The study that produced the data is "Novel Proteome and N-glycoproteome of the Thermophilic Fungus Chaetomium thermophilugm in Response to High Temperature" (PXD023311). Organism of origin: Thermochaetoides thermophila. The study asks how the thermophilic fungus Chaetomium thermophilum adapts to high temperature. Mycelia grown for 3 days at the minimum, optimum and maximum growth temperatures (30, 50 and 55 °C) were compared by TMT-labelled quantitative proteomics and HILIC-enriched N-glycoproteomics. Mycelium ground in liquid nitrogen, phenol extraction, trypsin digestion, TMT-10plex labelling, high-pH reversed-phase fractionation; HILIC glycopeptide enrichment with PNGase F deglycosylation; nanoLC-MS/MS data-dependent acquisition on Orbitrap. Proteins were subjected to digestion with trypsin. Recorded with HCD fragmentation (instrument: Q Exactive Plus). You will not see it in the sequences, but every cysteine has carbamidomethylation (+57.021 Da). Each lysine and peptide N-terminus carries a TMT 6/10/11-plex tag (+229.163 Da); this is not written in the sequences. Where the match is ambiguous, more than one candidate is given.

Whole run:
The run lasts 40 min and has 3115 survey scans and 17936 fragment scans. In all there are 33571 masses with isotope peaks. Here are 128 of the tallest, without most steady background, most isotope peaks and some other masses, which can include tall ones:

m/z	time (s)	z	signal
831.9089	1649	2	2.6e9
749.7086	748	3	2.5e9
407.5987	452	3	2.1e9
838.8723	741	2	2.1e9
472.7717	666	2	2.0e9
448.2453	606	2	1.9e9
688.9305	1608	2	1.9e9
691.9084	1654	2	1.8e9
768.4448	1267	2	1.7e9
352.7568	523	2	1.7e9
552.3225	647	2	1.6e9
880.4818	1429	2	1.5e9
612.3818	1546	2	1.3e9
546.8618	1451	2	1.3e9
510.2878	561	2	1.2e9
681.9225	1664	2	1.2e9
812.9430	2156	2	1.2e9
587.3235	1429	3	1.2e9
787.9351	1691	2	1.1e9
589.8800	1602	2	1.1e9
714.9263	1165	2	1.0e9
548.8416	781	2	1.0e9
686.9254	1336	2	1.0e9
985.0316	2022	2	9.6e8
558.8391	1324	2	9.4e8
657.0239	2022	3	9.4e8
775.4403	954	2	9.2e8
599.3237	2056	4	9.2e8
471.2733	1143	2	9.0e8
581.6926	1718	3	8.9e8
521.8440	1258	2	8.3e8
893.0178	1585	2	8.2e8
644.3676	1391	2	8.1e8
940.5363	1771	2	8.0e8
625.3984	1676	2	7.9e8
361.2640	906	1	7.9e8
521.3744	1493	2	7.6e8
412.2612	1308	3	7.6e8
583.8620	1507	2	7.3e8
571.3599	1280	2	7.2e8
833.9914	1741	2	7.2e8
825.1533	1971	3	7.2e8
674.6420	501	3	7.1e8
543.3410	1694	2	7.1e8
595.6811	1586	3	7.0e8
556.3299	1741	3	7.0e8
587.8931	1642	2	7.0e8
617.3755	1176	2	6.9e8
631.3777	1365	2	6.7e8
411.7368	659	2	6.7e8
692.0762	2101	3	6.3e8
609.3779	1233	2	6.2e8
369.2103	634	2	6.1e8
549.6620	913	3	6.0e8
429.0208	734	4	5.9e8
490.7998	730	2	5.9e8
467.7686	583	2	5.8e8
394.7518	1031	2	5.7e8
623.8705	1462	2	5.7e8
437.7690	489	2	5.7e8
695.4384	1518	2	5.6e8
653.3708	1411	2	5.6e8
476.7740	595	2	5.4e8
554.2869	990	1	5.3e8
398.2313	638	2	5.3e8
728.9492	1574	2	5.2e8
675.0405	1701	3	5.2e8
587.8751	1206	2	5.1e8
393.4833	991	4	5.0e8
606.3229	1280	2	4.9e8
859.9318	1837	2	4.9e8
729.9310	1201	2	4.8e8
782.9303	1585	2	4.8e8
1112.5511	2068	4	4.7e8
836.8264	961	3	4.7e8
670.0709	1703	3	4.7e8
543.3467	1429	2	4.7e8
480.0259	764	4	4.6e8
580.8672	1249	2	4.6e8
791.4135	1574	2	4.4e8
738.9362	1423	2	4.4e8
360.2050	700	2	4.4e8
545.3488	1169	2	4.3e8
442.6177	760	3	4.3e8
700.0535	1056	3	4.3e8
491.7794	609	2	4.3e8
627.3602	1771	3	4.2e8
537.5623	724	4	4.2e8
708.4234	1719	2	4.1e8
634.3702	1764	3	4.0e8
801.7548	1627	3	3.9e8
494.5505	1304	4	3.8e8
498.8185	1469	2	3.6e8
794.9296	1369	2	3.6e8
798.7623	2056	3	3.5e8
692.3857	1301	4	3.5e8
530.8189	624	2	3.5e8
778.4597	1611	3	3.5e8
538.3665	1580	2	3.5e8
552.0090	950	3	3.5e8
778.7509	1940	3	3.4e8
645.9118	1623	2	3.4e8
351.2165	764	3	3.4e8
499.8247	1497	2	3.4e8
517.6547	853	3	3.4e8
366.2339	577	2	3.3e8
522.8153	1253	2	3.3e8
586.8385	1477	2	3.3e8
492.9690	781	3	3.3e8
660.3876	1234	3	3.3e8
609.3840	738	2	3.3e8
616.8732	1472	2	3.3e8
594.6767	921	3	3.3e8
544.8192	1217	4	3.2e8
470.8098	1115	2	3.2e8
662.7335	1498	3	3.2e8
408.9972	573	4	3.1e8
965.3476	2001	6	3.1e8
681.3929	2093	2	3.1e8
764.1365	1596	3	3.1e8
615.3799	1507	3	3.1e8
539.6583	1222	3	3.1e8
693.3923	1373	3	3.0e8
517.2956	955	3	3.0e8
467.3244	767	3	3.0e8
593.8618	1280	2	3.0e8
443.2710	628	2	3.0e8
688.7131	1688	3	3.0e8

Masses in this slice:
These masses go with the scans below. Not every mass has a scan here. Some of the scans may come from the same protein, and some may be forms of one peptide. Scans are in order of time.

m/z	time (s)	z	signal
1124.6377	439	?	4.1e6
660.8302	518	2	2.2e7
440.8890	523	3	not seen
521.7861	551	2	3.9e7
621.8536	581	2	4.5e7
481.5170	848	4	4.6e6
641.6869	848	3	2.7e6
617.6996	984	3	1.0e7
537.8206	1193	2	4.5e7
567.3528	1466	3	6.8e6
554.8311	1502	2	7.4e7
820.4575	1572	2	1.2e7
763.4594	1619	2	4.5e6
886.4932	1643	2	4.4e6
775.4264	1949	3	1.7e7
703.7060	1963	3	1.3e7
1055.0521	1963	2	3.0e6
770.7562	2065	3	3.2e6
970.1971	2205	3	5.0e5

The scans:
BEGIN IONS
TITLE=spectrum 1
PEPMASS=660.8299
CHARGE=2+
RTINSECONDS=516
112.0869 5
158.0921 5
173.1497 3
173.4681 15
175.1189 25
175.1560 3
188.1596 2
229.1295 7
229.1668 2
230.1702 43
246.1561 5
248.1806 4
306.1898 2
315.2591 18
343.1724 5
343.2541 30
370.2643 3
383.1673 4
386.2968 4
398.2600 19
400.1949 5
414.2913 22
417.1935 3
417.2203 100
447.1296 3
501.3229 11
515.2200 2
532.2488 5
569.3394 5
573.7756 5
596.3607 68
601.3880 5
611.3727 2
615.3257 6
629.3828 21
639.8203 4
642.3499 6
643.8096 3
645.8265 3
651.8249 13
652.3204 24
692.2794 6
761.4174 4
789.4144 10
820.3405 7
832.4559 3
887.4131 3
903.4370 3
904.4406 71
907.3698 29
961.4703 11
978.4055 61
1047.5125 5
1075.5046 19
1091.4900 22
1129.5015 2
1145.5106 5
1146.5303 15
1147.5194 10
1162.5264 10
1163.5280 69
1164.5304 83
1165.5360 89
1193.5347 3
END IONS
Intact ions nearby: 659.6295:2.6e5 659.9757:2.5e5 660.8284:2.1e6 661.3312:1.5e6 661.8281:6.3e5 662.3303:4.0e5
Peak identities:
mz,ion
112.0869,Imm-R-NH3
158.0921,y1-NH3
175.1189,y1
229.1295,y2-NH3
230.1702,cleaved tag
246.1561,y2
315.2591,a1
343.1724,y3-NH3
343.2541,b1
386.2968,a2
400.1949,y4-NH3
414.2913,b2
417.2203,y4
447.1296,internal CDGN
501.3229,b3
515.2200,y5-NH3
532.2488,y5
601.3880,a4
611.3727,b4-H2O
629.3828,b4
651.8249,precursor-H2O++
652.3204,precursor-NH3++
692.2794,y6
761.4174,a5
789.4144,b5
820.3405,y7
887.4131,b6-NH3
904.4406,b6
907.3698,y8
961.4703,b7
978.4055,y9
1047.5125,a8
1075.5046,b8
Candidates:
#1 LASQCDGNAR | 99%
Source protein: Clustered mitochondria protein homolog (CLU1, G0S6Y4, Chaetomium thermophilum)

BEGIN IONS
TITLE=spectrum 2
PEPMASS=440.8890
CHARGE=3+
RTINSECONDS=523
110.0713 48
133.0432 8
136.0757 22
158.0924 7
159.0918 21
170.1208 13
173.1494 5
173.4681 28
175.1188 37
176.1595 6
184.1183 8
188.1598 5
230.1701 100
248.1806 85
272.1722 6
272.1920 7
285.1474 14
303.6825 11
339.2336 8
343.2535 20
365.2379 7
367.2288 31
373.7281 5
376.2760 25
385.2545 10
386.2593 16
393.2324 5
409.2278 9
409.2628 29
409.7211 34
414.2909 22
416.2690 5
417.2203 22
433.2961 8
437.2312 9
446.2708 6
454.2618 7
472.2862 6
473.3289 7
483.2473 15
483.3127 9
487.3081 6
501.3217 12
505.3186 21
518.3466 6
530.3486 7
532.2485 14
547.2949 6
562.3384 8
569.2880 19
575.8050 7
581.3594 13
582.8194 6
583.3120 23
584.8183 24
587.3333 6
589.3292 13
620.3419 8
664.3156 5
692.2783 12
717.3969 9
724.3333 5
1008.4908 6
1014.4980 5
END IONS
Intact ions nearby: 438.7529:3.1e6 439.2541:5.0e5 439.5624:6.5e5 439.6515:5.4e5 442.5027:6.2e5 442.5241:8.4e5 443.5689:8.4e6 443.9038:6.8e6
Same neutral mass as scan 1, at another charge and at about the same time. Recurring here: scan 1's b1, b2, b3, y1, y4, y5 and y6.
Peak identities:
mz,ion
133.0432,Imm-C(cam)
158.0924,y1-NH3
175.1188,y1
230.1701,cleaved tag
343.2535,b1
414.2909,b2
417.2203,y4
473.3289,a3
483.3127,b3-H2O
501.3217,b3
532.2485,y5
692.2783,y6
Candidates:
#1 LASQCDGNAR | 99%
Source protein: Clustered mitochondria protein homolog (CLU1, G0S6Y4, Chaetomium thermophilum)

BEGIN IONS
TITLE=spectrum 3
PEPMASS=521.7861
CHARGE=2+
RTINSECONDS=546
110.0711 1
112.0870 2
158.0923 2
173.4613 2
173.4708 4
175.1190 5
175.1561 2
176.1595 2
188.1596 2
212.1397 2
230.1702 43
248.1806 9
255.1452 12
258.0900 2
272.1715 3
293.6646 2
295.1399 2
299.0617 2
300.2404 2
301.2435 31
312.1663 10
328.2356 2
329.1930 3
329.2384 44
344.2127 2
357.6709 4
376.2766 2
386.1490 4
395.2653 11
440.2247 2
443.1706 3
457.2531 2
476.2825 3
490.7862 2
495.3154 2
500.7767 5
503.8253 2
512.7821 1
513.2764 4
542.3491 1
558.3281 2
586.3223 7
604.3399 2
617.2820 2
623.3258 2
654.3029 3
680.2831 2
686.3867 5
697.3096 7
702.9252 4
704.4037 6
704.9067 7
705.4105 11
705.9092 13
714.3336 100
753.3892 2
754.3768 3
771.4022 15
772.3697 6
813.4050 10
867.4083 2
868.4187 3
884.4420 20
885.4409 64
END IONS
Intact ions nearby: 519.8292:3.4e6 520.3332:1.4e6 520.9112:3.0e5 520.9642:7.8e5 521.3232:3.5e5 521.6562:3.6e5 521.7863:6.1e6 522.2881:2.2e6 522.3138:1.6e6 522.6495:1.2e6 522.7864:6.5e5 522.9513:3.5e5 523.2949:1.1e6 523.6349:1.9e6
Peak identities:
mz,ion
112.0870,Imm-R-NH3
158.0923,y1-NH3
175.1190,y1
230.1702,cleaved tag
255.1452,y2-NH3
258.0900,internal PC
272.1715,y2
301.2435,a1
312.1663,y3-NH3
329.1930,y3
329.2384,b1
357.6709,y6++
386.1490,internal PCQ
440.2247,y4-NH3
443.1706,internal PCQG
457.2531,y4
512.7821,precursor-H2O++
513.2764,precursor-NH3++
558.3281,a3
586.3223,b3
617.2820,y5
697.3096,y6-NH3
714.3336,y6
753.3892,b5-H2O
754.3768,b5-NH3
771.4022,b5
Candidates:
#1 VPCQGPR | 99%
Source protein: Uncharacterized protein (CTHT_0011220, G0S0U0, Chaetomium thermophilum)

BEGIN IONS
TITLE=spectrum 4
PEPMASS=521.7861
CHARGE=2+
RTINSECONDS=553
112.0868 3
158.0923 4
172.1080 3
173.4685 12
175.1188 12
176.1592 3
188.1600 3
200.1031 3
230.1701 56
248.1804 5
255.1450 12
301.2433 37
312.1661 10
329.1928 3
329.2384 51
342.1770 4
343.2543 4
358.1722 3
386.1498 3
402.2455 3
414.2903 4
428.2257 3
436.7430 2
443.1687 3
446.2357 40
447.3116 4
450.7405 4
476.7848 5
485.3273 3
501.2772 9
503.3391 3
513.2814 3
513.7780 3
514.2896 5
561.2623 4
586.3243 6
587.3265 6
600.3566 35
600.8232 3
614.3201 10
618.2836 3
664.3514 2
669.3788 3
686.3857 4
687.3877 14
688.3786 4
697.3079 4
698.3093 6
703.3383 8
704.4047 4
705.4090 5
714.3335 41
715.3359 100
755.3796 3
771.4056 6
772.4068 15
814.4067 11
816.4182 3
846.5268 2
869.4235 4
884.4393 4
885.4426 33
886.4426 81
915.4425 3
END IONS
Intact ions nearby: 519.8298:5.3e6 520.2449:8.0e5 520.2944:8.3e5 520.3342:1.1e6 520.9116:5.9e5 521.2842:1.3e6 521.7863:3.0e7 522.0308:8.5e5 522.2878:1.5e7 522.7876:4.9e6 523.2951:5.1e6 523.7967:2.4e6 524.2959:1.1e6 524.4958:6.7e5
Same precursor as scan 3 and at about the same time. The peaks in common include scan 3's b1, b3, b5, y1, y3 and y6.
Peak identities:
mz,ion
112.0868,Imm-R-NH3
158.0923,y1-NH3
175.1188,y1
230.1701,cleaved tag
255.1450,y2-NH3
301.2433,a1
312.1661,y3-NH3
329.1928,y3
329.2384,b1
386.1498,internal PCQ
443.1687,internal PCQG
586.3243,b3
697.3079,y6-NH3
714.3335,y6
771.4056,b5
Candidates:
#1 VPCQGPR | 95%
Source protein: Uncharacterized protein (CTHT_0011220, G0S0U0, Chaetomium thermophilum)

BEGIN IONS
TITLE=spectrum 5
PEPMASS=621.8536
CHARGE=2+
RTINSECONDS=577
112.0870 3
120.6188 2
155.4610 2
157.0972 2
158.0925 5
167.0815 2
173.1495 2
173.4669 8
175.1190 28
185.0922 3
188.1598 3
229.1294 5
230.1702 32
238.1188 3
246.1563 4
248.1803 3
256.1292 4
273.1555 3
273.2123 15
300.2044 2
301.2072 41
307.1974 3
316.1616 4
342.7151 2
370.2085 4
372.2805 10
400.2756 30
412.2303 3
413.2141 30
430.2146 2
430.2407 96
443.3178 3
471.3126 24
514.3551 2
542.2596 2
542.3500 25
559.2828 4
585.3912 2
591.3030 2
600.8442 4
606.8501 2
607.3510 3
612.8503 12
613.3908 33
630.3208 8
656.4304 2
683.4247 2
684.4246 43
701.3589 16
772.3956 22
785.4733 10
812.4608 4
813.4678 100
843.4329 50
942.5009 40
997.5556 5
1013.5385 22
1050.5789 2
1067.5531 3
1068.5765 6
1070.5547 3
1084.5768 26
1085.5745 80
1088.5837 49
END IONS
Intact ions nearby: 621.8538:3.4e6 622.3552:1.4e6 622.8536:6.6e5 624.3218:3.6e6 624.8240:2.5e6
Peak identities:
mz,ion
112.0870,Imm-R-NH3
157.0972,internal PS-CO
158.0925,y1-NH3
167.0815,internal PS-H2O
175.1190,y1
185.0922,internal PS
229.1294,y2-NH3
230.1702,cleaved tag
238.1188,internal PSA-H2O
246.1563,y2
256.1292,internal PSA
273.2123,a1
301.2072,b1
316.1616,y3-NH3
372.2805,a2
400.2756,b2
412.2303,y4-H2O
413.2141,y4-NH3
430.2407,y4
443.3178,a3
471.3126,b3
514.3551,a4
542.2596,y5-NH3
542.3500,b4
559.2828,y5
585.3912,a5
612.8503,precursor-H2O++
613.3908,b5
630.3208,y6
656.4304,a6
684.4246,b6
701.3589,y7
772.3956,y8
785.4733,a7
813.4678,b7
843.4329,y9
942.5009,y10
997.5556,b9
1050.5789,b10-H2O
Candidates:
#1 AVAAAAEPSAR | 99%
Source protein: Cysteine synthase 1 (CTHT_0069910, G0SHG2, Chaetomium thermophilum)

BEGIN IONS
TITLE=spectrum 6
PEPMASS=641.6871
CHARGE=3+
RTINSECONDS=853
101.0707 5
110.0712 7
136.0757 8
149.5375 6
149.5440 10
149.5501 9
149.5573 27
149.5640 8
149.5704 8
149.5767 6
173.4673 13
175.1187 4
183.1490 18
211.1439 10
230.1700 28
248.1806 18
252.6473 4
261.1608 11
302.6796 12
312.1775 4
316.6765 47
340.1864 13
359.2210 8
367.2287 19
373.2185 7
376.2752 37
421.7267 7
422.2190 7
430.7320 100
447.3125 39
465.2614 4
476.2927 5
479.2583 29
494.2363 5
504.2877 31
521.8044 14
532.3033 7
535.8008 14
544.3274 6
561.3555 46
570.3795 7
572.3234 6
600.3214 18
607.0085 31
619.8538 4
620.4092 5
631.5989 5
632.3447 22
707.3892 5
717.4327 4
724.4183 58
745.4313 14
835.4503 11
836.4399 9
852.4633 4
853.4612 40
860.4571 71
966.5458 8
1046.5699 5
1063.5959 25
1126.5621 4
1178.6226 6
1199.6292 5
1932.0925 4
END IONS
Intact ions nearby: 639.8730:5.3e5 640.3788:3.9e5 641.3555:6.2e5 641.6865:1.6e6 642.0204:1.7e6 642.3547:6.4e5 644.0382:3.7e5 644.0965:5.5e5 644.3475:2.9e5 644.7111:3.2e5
Peak identities:
mz,ion
101.0707,Imm-Q
110.0712,Imm-H
136.0757,Imm-Y
183.1490,internal PL-CO
211.1439,internal PL
230.1700,cleaved tag
252.6473,b2++
316.6765,b3++
340.1864,internal PLE
367.2287,b1
373.2185,b4++
376.2752,y1
421.7267,b5-H2O++
422.2190,b5-NH3++
430.7320,b5++
447.3125,y2
476.2927,a2
479.2583,b6++
494.2363,internal HQID
504.2877,b2
532.3033,y7++
535.8008,b7++
544.3274,y3-NH3
561.3555,y3
600.3214,b8++
632.3447,b3
707.3892,y4-NH3
717.4327,a4
724.4183,y4
745.4313,b4
835.4503,y5-H2O
836.4399,y5-NH3
853.4612,y5
860.4571,b5
966.5458,y6
1046.5699,y7-NH3
1063.5959,y7
1178.6226,y8
1199.6292,b8
Candidates:
#1 HHQIDPLEYNAK | 99%
Source protein: Phosphatase-like protein (CTHT_0029560, G0S8E1, Chaetomium thermophilum)

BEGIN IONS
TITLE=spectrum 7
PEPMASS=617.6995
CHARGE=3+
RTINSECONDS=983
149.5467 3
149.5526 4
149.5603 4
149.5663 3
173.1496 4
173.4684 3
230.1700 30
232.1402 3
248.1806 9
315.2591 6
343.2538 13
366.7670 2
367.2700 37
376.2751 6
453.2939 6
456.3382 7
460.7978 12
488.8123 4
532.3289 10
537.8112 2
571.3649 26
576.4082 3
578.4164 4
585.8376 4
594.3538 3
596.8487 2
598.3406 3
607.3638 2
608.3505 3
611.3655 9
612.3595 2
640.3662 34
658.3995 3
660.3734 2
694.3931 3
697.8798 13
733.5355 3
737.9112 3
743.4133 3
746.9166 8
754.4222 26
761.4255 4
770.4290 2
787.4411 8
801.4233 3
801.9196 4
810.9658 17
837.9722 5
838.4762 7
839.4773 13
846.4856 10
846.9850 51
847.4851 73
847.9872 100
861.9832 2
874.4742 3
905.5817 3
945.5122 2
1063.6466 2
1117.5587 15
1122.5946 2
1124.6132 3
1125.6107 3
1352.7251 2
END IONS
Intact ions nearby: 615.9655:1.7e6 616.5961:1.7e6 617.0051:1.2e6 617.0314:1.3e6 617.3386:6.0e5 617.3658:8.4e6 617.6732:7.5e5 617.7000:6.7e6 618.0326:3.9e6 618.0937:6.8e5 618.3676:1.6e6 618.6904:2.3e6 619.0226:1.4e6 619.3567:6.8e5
Peak identities:
mz,ion
230.1700,cleaved tag
315.2591,a1
343.2538,b1
367.2700,y2++
376.2751,y1
453.2939,y4++
456.3382,b2
488.8123,y5++
532.3289,y6++
571.3649,b3
596.8487,y7++
611.3655,precursor-H2O+++
640.3662,y8++
658.3995,b4
697.8798,y9++
733.5355,y2
737.9112,b10++
754.4222,y10++
787.4411,b5
874.4742,b6
905.5817,y4
945.5122,b7
1063.6466,y6
1117.5587,b9
Candidates:
#1 LLDSESAGDKK picked at isotope +1 | 99%
Source protein: Nucleoporin NUP120 (NUP120, G0S0E7, Chaetomium thermophilum)

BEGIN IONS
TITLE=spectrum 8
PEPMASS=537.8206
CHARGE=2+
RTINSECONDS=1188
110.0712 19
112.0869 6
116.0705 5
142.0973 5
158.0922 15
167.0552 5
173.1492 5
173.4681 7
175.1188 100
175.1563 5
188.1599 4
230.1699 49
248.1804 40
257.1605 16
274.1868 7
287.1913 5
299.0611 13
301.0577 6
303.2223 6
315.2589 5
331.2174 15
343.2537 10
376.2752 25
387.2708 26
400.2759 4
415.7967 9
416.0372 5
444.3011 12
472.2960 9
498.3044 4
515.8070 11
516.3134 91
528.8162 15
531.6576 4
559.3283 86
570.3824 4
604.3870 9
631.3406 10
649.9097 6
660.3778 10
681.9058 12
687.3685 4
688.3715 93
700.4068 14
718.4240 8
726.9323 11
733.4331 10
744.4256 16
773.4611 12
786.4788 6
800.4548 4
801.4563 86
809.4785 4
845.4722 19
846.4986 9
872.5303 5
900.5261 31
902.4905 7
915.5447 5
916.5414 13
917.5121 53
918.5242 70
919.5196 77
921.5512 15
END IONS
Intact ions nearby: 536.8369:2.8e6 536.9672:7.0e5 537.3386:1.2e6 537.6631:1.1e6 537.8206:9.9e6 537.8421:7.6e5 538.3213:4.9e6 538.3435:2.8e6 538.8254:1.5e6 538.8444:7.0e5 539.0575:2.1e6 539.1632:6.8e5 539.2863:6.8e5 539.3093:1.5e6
Peak identities:
mz,ion
112.0869,Imm-R-NH3
158.0922,y1-NH3
175.1188,y1
230.1699,cleaved tag
257.1605,y2-NH3
274.1868,y2
303.2223,a1
331.2174,b1
387.2708,y3
444.3011,b2
498.3044,y4-H2O
516.3134,y4
528.8162,precursor-H2O++
559.3283,b3
631.3406,y5
660.3778,a4
688.3715,b4
744.4256,y6
773.4611,a5
801.4563,b5
872.5303,a6
900.5261,b6
Candidates:
#1 TIDELVR | 99%
Source protein: Clustered mitochondria protein homolog (CLU1, G0S6Y4, Chaetomium thermophilum)

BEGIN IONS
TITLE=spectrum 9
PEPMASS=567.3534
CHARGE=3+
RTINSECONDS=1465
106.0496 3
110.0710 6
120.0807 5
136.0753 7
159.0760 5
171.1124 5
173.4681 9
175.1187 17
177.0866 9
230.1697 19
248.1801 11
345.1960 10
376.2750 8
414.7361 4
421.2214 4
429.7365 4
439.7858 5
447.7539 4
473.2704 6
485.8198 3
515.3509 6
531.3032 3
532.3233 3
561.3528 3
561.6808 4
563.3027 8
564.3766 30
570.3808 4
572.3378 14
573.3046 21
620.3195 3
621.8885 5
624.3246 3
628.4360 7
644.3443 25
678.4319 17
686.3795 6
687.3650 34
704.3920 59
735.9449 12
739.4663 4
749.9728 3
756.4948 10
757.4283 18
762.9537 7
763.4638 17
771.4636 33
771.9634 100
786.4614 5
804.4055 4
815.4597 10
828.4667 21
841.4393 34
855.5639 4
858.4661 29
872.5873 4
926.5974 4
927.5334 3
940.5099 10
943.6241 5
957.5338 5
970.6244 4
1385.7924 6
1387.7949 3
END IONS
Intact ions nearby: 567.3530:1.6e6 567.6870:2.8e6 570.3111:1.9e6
Peak identities:
mz,ion
175.1187,y1
230.1697,cleaved tag
345.1960,b1
515.3509,y2-NH3
561.3528,precursor-H2O+++
561.6808,precursor-NH3+++
564.3766,y8++
573.3046,b3
621.8885,y9++
628.4360,y3-NH3
644.3443,b4
678.4319,y10++
756.4948,y4-NH3
757.4283,b5
763.4638,b10++
828.4667,b6
855.5639,y5-NH3
872.5873,y5
926.5974,y6-NH3
927.5334,b7
943.6241,y6
Candidates:
#1 DIDAIAVQLKR | 99%
Source protein: Uncharacterized protein (CTHT_0011220, G0S0U0, Chaetomium thermophilum)

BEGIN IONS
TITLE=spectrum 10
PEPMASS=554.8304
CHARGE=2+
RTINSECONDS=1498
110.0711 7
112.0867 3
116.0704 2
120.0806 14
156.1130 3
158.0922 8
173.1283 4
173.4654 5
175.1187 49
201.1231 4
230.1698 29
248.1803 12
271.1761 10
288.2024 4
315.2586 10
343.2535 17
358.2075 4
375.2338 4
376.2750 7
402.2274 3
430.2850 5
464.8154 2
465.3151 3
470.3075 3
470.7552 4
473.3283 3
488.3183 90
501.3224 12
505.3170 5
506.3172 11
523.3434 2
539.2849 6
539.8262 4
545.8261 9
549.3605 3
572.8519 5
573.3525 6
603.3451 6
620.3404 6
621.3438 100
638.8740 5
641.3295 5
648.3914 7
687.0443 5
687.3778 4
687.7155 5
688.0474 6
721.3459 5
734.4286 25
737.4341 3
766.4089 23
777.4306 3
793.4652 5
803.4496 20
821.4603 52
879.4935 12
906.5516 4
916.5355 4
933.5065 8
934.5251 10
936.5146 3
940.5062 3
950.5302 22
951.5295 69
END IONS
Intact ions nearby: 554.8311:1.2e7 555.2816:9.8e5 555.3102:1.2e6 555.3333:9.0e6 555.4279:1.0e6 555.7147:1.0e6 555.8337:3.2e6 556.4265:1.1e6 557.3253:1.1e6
Peak identities:
mz,ion
112.0867,Imm-R-NH3
158.0922,y1-NH3
173.1283,internal LS-CO
175.1187,y1
201.1231,internal LS
230.1698,cleaved tag
271.1761,y2-NH3
288.2024,y2
315.2586,a1
343.2535,b1
358.2075,y3-NH3
375.2338,y3
470.3075,y4-H2O
488.3183,y4
506.3172,b2
545.8261,precursor-H2O++
603.3451,y5
621.3438,b3
734.4286,b4
766.4089,y6
793.4652,a5
803.4496,b5-H2O
821.4603,b5
916.5355,b6-H2O
Candidates:
#1 LYDLSIR | 99%
Source protein: Uncharacterized protein (CTHT_0011220, G0S0U0, Chaetomium thermophilum)

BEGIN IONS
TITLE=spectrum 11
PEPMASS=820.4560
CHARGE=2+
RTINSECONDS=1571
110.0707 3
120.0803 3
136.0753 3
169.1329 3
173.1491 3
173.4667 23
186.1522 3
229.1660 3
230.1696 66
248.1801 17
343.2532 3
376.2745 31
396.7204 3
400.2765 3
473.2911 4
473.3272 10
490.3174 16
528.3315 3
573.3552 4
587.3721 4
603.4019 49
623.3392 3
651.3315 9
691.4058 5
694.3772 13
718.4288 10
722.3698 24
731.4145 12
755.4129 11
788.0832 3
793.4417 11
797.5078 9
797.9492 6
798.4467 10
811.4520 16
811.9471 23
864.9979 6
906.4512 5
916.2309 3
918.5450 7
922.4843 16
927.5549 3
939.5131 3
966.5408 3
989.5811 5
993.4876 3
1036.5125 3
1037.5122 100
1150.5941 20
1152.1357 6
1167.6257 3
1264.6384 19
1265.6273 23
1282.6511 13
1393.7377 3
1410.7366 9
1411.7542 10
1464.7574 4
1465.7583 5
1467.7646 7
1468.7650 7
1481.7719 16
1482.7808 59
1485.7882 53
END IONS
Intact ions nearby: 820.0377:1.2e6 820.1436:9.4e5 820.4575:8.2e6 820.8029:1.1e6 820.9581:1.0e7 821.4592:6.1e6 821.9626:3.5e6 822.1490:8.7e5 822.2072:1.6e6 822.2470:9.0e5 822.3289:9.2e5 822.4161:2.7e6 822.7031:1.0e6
Peak identities: none made
Candidates: none found

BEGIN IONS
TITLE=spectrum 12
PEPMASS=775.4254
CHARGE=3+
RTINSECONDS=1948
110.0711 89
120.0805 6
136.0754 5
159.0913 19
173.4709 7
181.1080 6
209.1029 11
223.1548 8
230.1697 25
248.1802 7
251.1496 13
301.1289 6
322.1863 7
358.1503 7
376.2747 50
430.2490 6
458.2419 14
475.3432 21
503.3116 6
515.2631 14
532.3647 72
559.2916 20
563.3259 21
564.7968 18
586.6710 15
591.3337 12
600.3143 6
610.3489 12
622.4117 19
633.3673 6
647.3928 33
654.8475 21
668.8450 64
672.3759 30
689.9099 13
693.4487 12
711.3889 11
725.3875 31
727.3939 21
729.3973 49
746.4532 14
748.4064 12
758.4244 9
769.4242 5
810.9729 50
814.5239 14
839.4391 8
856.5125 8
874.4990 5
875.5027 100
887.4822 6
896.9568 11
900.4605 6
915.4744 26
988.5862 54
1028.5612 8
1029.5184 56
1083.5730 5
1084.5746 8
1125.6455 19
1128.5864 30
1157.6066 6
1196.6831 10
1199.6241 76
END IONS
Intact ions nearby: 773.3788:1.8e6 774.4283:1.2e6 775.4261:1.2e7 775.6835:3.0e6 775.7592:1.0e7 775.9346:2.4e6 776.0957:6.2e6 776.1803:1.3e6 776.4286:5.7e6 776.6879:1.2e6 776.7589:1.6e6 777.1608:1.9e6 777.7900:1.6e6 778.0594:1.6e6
Peak identities:
mz,ion
110.0711,Imm-H
159.0913,Imm-W
181.1080,internal AH-CO
209.1029,internal AH
223.1548,internal HL-CO
230.1697,cleaved tag
251.1496,internal HL
301.1289,internal WN
322.1863,internal AHL
358.1503,internal GWN
376.2747,y1
430.2490,b2
475.3432,y2
532.3647,y3
559.2916,b3
563.3259,y8++
647.3928,y4
668.8450,b10++
672.3759,b4
711.3889,b5-H2O
725.3875,b11++
729.3973,b5
758.4244,y5-H2O
769.4242,precursor-H2O+++
839.4391,b13++
875.5027,y6
887.4822,a6
896.9568,b14++
915.4744,b6
988.5862,y7
1029.5184,b7
1125.6455,y8
1128.5864,b8
1196.6831,y9
1199.6241,b9
Candidates:
#1 AEEIGWNVAHLVEDGVK | 99%
Source protein: Phosphatase-like protein (CTHT_0029560, G0S8E1, Chaetomium thermophilum)

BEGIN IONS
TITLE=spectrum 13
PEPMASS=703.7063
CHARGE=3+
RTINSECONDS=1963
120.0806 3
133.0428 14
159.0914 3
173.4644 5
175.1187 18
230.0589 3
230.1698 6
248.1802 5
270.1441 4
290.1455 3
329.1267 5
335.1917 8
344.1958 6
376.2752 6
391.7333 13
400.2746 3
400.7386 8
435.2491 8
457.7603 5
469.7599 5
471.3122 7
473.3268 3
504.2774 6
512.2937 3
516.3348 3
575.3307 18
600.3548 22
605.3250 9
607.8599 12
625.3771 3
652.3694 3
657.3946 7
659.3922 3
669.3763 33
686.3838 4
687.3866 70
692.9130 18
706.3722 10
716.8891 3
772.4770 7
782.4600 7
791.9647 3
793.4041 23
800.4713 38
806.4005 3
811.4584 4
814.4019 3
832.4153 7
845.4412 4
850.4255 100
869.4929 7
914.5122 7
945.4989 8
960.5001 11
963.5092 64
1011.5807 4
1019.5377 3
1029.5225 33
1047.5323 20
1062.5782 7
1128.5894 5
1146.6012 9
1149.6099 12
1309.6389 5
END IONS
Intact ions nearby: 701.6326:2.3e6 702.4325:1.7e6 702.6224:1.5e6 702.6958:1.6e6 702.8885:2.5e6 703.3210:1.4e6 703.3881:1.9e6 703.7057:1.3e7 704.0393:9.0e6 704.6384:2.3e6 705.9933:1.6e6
Peak identities:
mz,ion
133.0428,Imm-C(cam)
175.1187,y1
230.1698,cleaved tag
290.1455,y2
400.2746,b2
471.3122,b3
504.2774,y4
600.3548,b4
605.3250,y5
659.3922,a5
669.3763,b5-H2O
687.3866,b5
706.3722,y6
772.4770,a6
782.4600,b6-H2O
793.4041,y7
800.4713,b6
832.4153,y8-H2O
850.4255,y8
945.4989,y9-H2O
960.5001,b7
963.5092,y9
1019.5377,a8
1029.5225,b8-H2O
1047.5323,b8
1062.5782,y10
1128.5894,b9-H2O
1146.6012,b9
1149.6099,y11
1309.6389,y12
Candidates:
#1 GIAESICSVIGSTTTLDR | 99%
Source protein: Nucleoporin NUP120 (NUP120, G0S0E7, Chaetomium thermophilum)

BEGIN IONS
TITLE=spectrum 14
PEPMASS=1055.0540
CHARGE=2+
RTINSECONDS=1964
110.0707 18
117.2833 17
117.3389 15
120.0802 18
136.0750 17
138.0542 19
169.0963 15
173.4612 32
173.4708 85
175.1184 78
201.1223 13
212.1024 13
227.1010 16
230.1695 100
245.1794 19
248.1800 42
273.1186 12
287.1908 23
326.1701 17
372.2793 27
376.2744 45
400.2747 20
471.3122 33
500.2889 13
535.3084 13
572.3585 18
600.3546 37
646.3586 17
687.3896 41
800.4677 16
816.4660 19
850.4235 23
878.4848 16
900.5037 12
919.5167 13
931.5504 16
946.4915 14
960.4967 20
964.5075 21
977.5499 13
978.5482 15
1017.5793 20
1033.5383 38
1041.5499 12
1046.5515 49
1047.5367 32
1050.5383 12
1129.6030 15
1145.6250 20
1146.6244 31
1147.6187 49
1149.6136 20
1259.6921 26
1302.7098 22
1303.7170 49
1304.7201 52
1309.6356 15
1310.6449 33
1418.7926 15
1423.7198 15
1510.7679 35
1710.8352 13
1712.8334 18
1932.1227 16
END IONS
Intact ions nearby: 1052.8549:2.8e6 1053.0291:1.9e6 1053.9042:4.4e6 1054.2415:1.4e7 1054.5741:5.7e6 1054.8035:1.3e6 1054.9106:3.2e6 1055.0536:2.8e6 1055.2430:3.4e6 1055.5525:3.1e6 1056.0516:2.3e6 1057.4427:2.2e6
Same neutral mass as scan 13, at another charge and at about the same time. The peaks in common include scan 13's b5, b6, b7, b8, y1, y8, y11 and y12.
Peak identities:
mz,ion
175.1184,y1
230.1695,cleaved tag
273.1186,y2-NH3
287.1908,b1
372.2793,a2
400.2747,b2
471.3122,b3
572.3585,a4
600.3546,b4
687.3896,b5
800.4677,b6
850.4235,y8
946.4915,y9-NH3
960.4967,b7
1046.5515,precursor-NH3++
1047.5367,b8
1149.6136,y11
1259.6921,b10
1309.6356,y12
Candidates:
#1 GIAESICSVIGSTTTLDR | 99%
Source protein: Nucleoporin NUP120 (NUP120, G0S0E7, Chaetomium thermophilum)

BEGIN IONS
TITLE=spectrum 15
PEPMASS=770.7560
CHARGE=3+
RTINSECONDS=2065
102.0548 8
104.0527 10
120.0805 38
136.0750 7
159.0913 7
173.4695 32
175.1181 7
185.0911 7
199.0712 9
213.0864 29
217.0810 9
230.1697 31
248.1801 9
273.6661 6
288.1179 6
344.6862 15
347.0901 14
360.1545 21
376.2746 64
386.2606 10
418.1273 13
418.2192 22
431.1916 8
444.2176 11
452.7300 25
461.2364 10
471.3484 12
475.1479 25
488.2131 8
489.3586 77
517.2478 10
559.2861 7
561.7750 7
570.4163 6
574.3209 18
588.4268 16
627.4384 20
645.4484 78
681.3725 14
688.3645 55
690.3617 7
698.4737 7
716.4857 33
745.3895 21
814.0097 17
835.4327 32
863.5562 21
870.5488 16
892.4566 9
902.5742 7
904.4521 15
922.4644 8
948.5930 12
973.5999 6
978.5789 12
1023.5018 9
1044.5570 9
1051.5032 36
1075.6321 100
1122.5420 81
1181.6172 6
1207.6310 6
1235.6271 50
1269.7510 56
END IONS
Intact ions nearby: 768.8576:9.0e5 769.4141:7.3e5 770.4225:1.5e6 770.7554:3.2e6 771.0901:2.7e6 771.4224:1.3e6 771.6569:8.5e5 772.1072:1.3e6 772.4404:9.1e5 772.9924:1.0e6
Peak identities:
mz,ion
102.0548,Imm-E
120.0805,Imm-F
185.0911,internal PD-CO
199.0712,internal SE-H2O
213.0864,internal PD
217.0810,internal SE
230.1697,cleaved tag
288.1179,internal SEA
360.1545,internal PDF
376.2746,y1
431.1916,internal PDFA
461.2364,b2
471.3484,y2-H2O
488.2131,internal PDFAG
489.3586,y2
570.4163,y3-H2O
574.3209,b3
588.4268,y3
627.4384,y4-H2O
645.4484,y4
688.3645,b4
716.4857,y5
835.4327,b5
863.5562,y6
904.4521,b6-H2O
922.4644,b6
978.5789,y7
1051.5032,b7
1075.6321,y8
1122.5420,b8
1207.6310,a9
1235.6271,b9
Candidates:
#1 ACINFSEALPDFAGVLK | 99%
Source protein: Hypercellular protein hypA-like protein (CTHT_0028180, G0S7H7, Chaetomium thermophilum)

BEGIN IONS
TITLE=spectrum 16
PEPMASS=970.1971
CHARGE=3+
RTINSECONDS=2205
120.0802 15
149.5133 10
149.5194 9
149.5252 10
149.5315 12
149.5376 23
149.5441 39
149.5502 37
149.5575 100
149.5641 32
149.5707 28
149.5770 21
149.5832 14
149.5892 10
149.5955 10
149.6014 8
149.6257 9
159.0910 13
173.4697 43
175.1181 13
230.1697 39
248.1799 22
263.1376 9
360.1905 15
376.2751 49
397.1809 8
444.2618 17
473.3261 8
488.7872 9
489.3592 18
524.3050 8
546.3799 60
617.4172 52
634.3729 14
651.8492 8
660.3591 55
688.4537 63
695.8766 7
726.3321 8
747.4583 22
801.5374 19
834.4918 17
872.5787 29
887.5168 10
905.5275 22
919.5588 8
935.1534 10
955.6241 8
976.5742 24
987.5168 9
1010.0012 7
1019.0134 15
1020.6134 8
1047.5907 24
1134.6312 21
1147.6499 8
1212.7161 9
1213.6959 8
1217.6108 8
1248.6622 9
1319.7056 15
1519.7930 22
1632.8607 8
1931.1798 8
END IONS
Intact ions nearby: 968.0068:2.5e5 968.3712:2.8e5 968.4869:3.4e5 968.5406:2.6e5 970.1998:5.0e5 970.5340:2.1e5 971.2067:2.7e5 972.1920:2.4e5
Peak identities:
mz,ion
120.0802,Imm-F
230.1697,cleaved tag
376.2751,y1
489.3592,y2
546.3799,y3
617.4172,y4
634.3729,b4
688.4537,y5
747.4583,b5
801.5374,y6
834.4918,b6
872.5787,y7
887.5168,b7-H2O
905.5275,b7
1134.6312,b10
1212.7161,y10-CH4SO
1319.7056,b12
1519.7930,b14
1632.8607,b15
Candidates:
#1 AVSFLSAAASNAAEIEQM(+15.99)ALAAGLK | 99%
Source protein: Uncharacterized protein (CTHT_0003400, G0RZL7, Chaetomium thermophilum)

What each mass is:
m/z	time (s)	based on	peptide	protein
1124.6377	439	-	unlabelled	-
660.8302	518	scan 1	LASQCDGNAR	CLU1
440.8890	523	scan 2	LASQCDGNAR	CLU1
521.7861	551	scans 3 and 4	VPCQGPR	Uncharacterized protein (G0S0U0)
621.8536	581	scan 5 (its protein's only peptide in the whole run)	AVAAAAEPSAR	Cysteine synthase 1 (G0SHG2) (rests on one peptide)
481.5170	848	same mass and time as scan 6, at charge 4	HHQIDPLEYNAK	Phosphatase-like protein (G0S8E1)
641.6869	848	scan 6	HHQIDPLEYNAK	Phosphatase-like protein (G0S8E1)
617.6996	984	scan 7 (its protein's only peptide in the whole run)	LLDSESAGDKK picked at isotope +1	NUP120 (rests on one peptide)
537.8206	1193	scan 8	TIDELVR	CLU1
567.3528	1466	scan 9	DIDAIAVQLKR	Uncharacterized protein (G0S0U0)
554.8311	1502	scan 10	LYDLSIR	Uncharacterized protein (G0S0U0)
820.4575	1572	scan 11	unlabelled	-
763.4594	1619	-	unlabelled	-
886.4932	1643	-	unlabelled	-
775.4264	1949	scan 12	AEEIGWNVAHLVEDGVK	Phosphatase-like protein (G0S8E1)
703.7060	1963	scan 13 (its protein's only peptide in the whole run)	GIAESICSVIGSTTTLDR	NUP120 (rests on one peptide)
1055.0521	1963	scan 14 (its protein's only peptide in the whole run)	GIAESICSVIGSTTTLDR	NUP120 (rests on one peptide)
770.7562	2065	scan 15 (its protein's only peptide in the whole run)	ACINFSEALPDFAGVLK	Hypercellular protein hypA-like protein (G0S7H7) (rests on one peptide)
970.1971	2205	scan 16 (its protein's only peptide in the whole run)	AVSFLSAAASNAAEIEQM(+15.99)ALAAGLK	Uncharacterized protein (G0RZL7) (rests on one peptide)

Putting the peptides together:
- Scans 1, 2 and 8: 2 peptides of Clustered mitochondria protein homolog (CLU1, G0S6Y4, Chaetomium thermophilum). These scans cover residues 741-750 and 1229-1235 of its 1276 residues.
- Scans 3, 4, 9 and 10: 3 peptides of Uncharacterized protein (CTHT_0011220, G0S0U0, Chaetomium thermophilum). These scans cover residues 22-28, 76-82 and 293-303 of its 461 residues.
- Scans 6 and 12: 2 peptides of Phosphatase-like protein (CTHT_0029560, G0S8E1, Chaetomium thermophilum). These scans cover residues 79-90 and 168-184 of its 217 residues.
- Scans 7, 13 and 14: 2 peptides of Nucleoporin NUP120 (NUP120, G0S0E7, Chaetomium thermophilum). These scans cover residues 495-512 and 1174-1184 of its 1262 residues.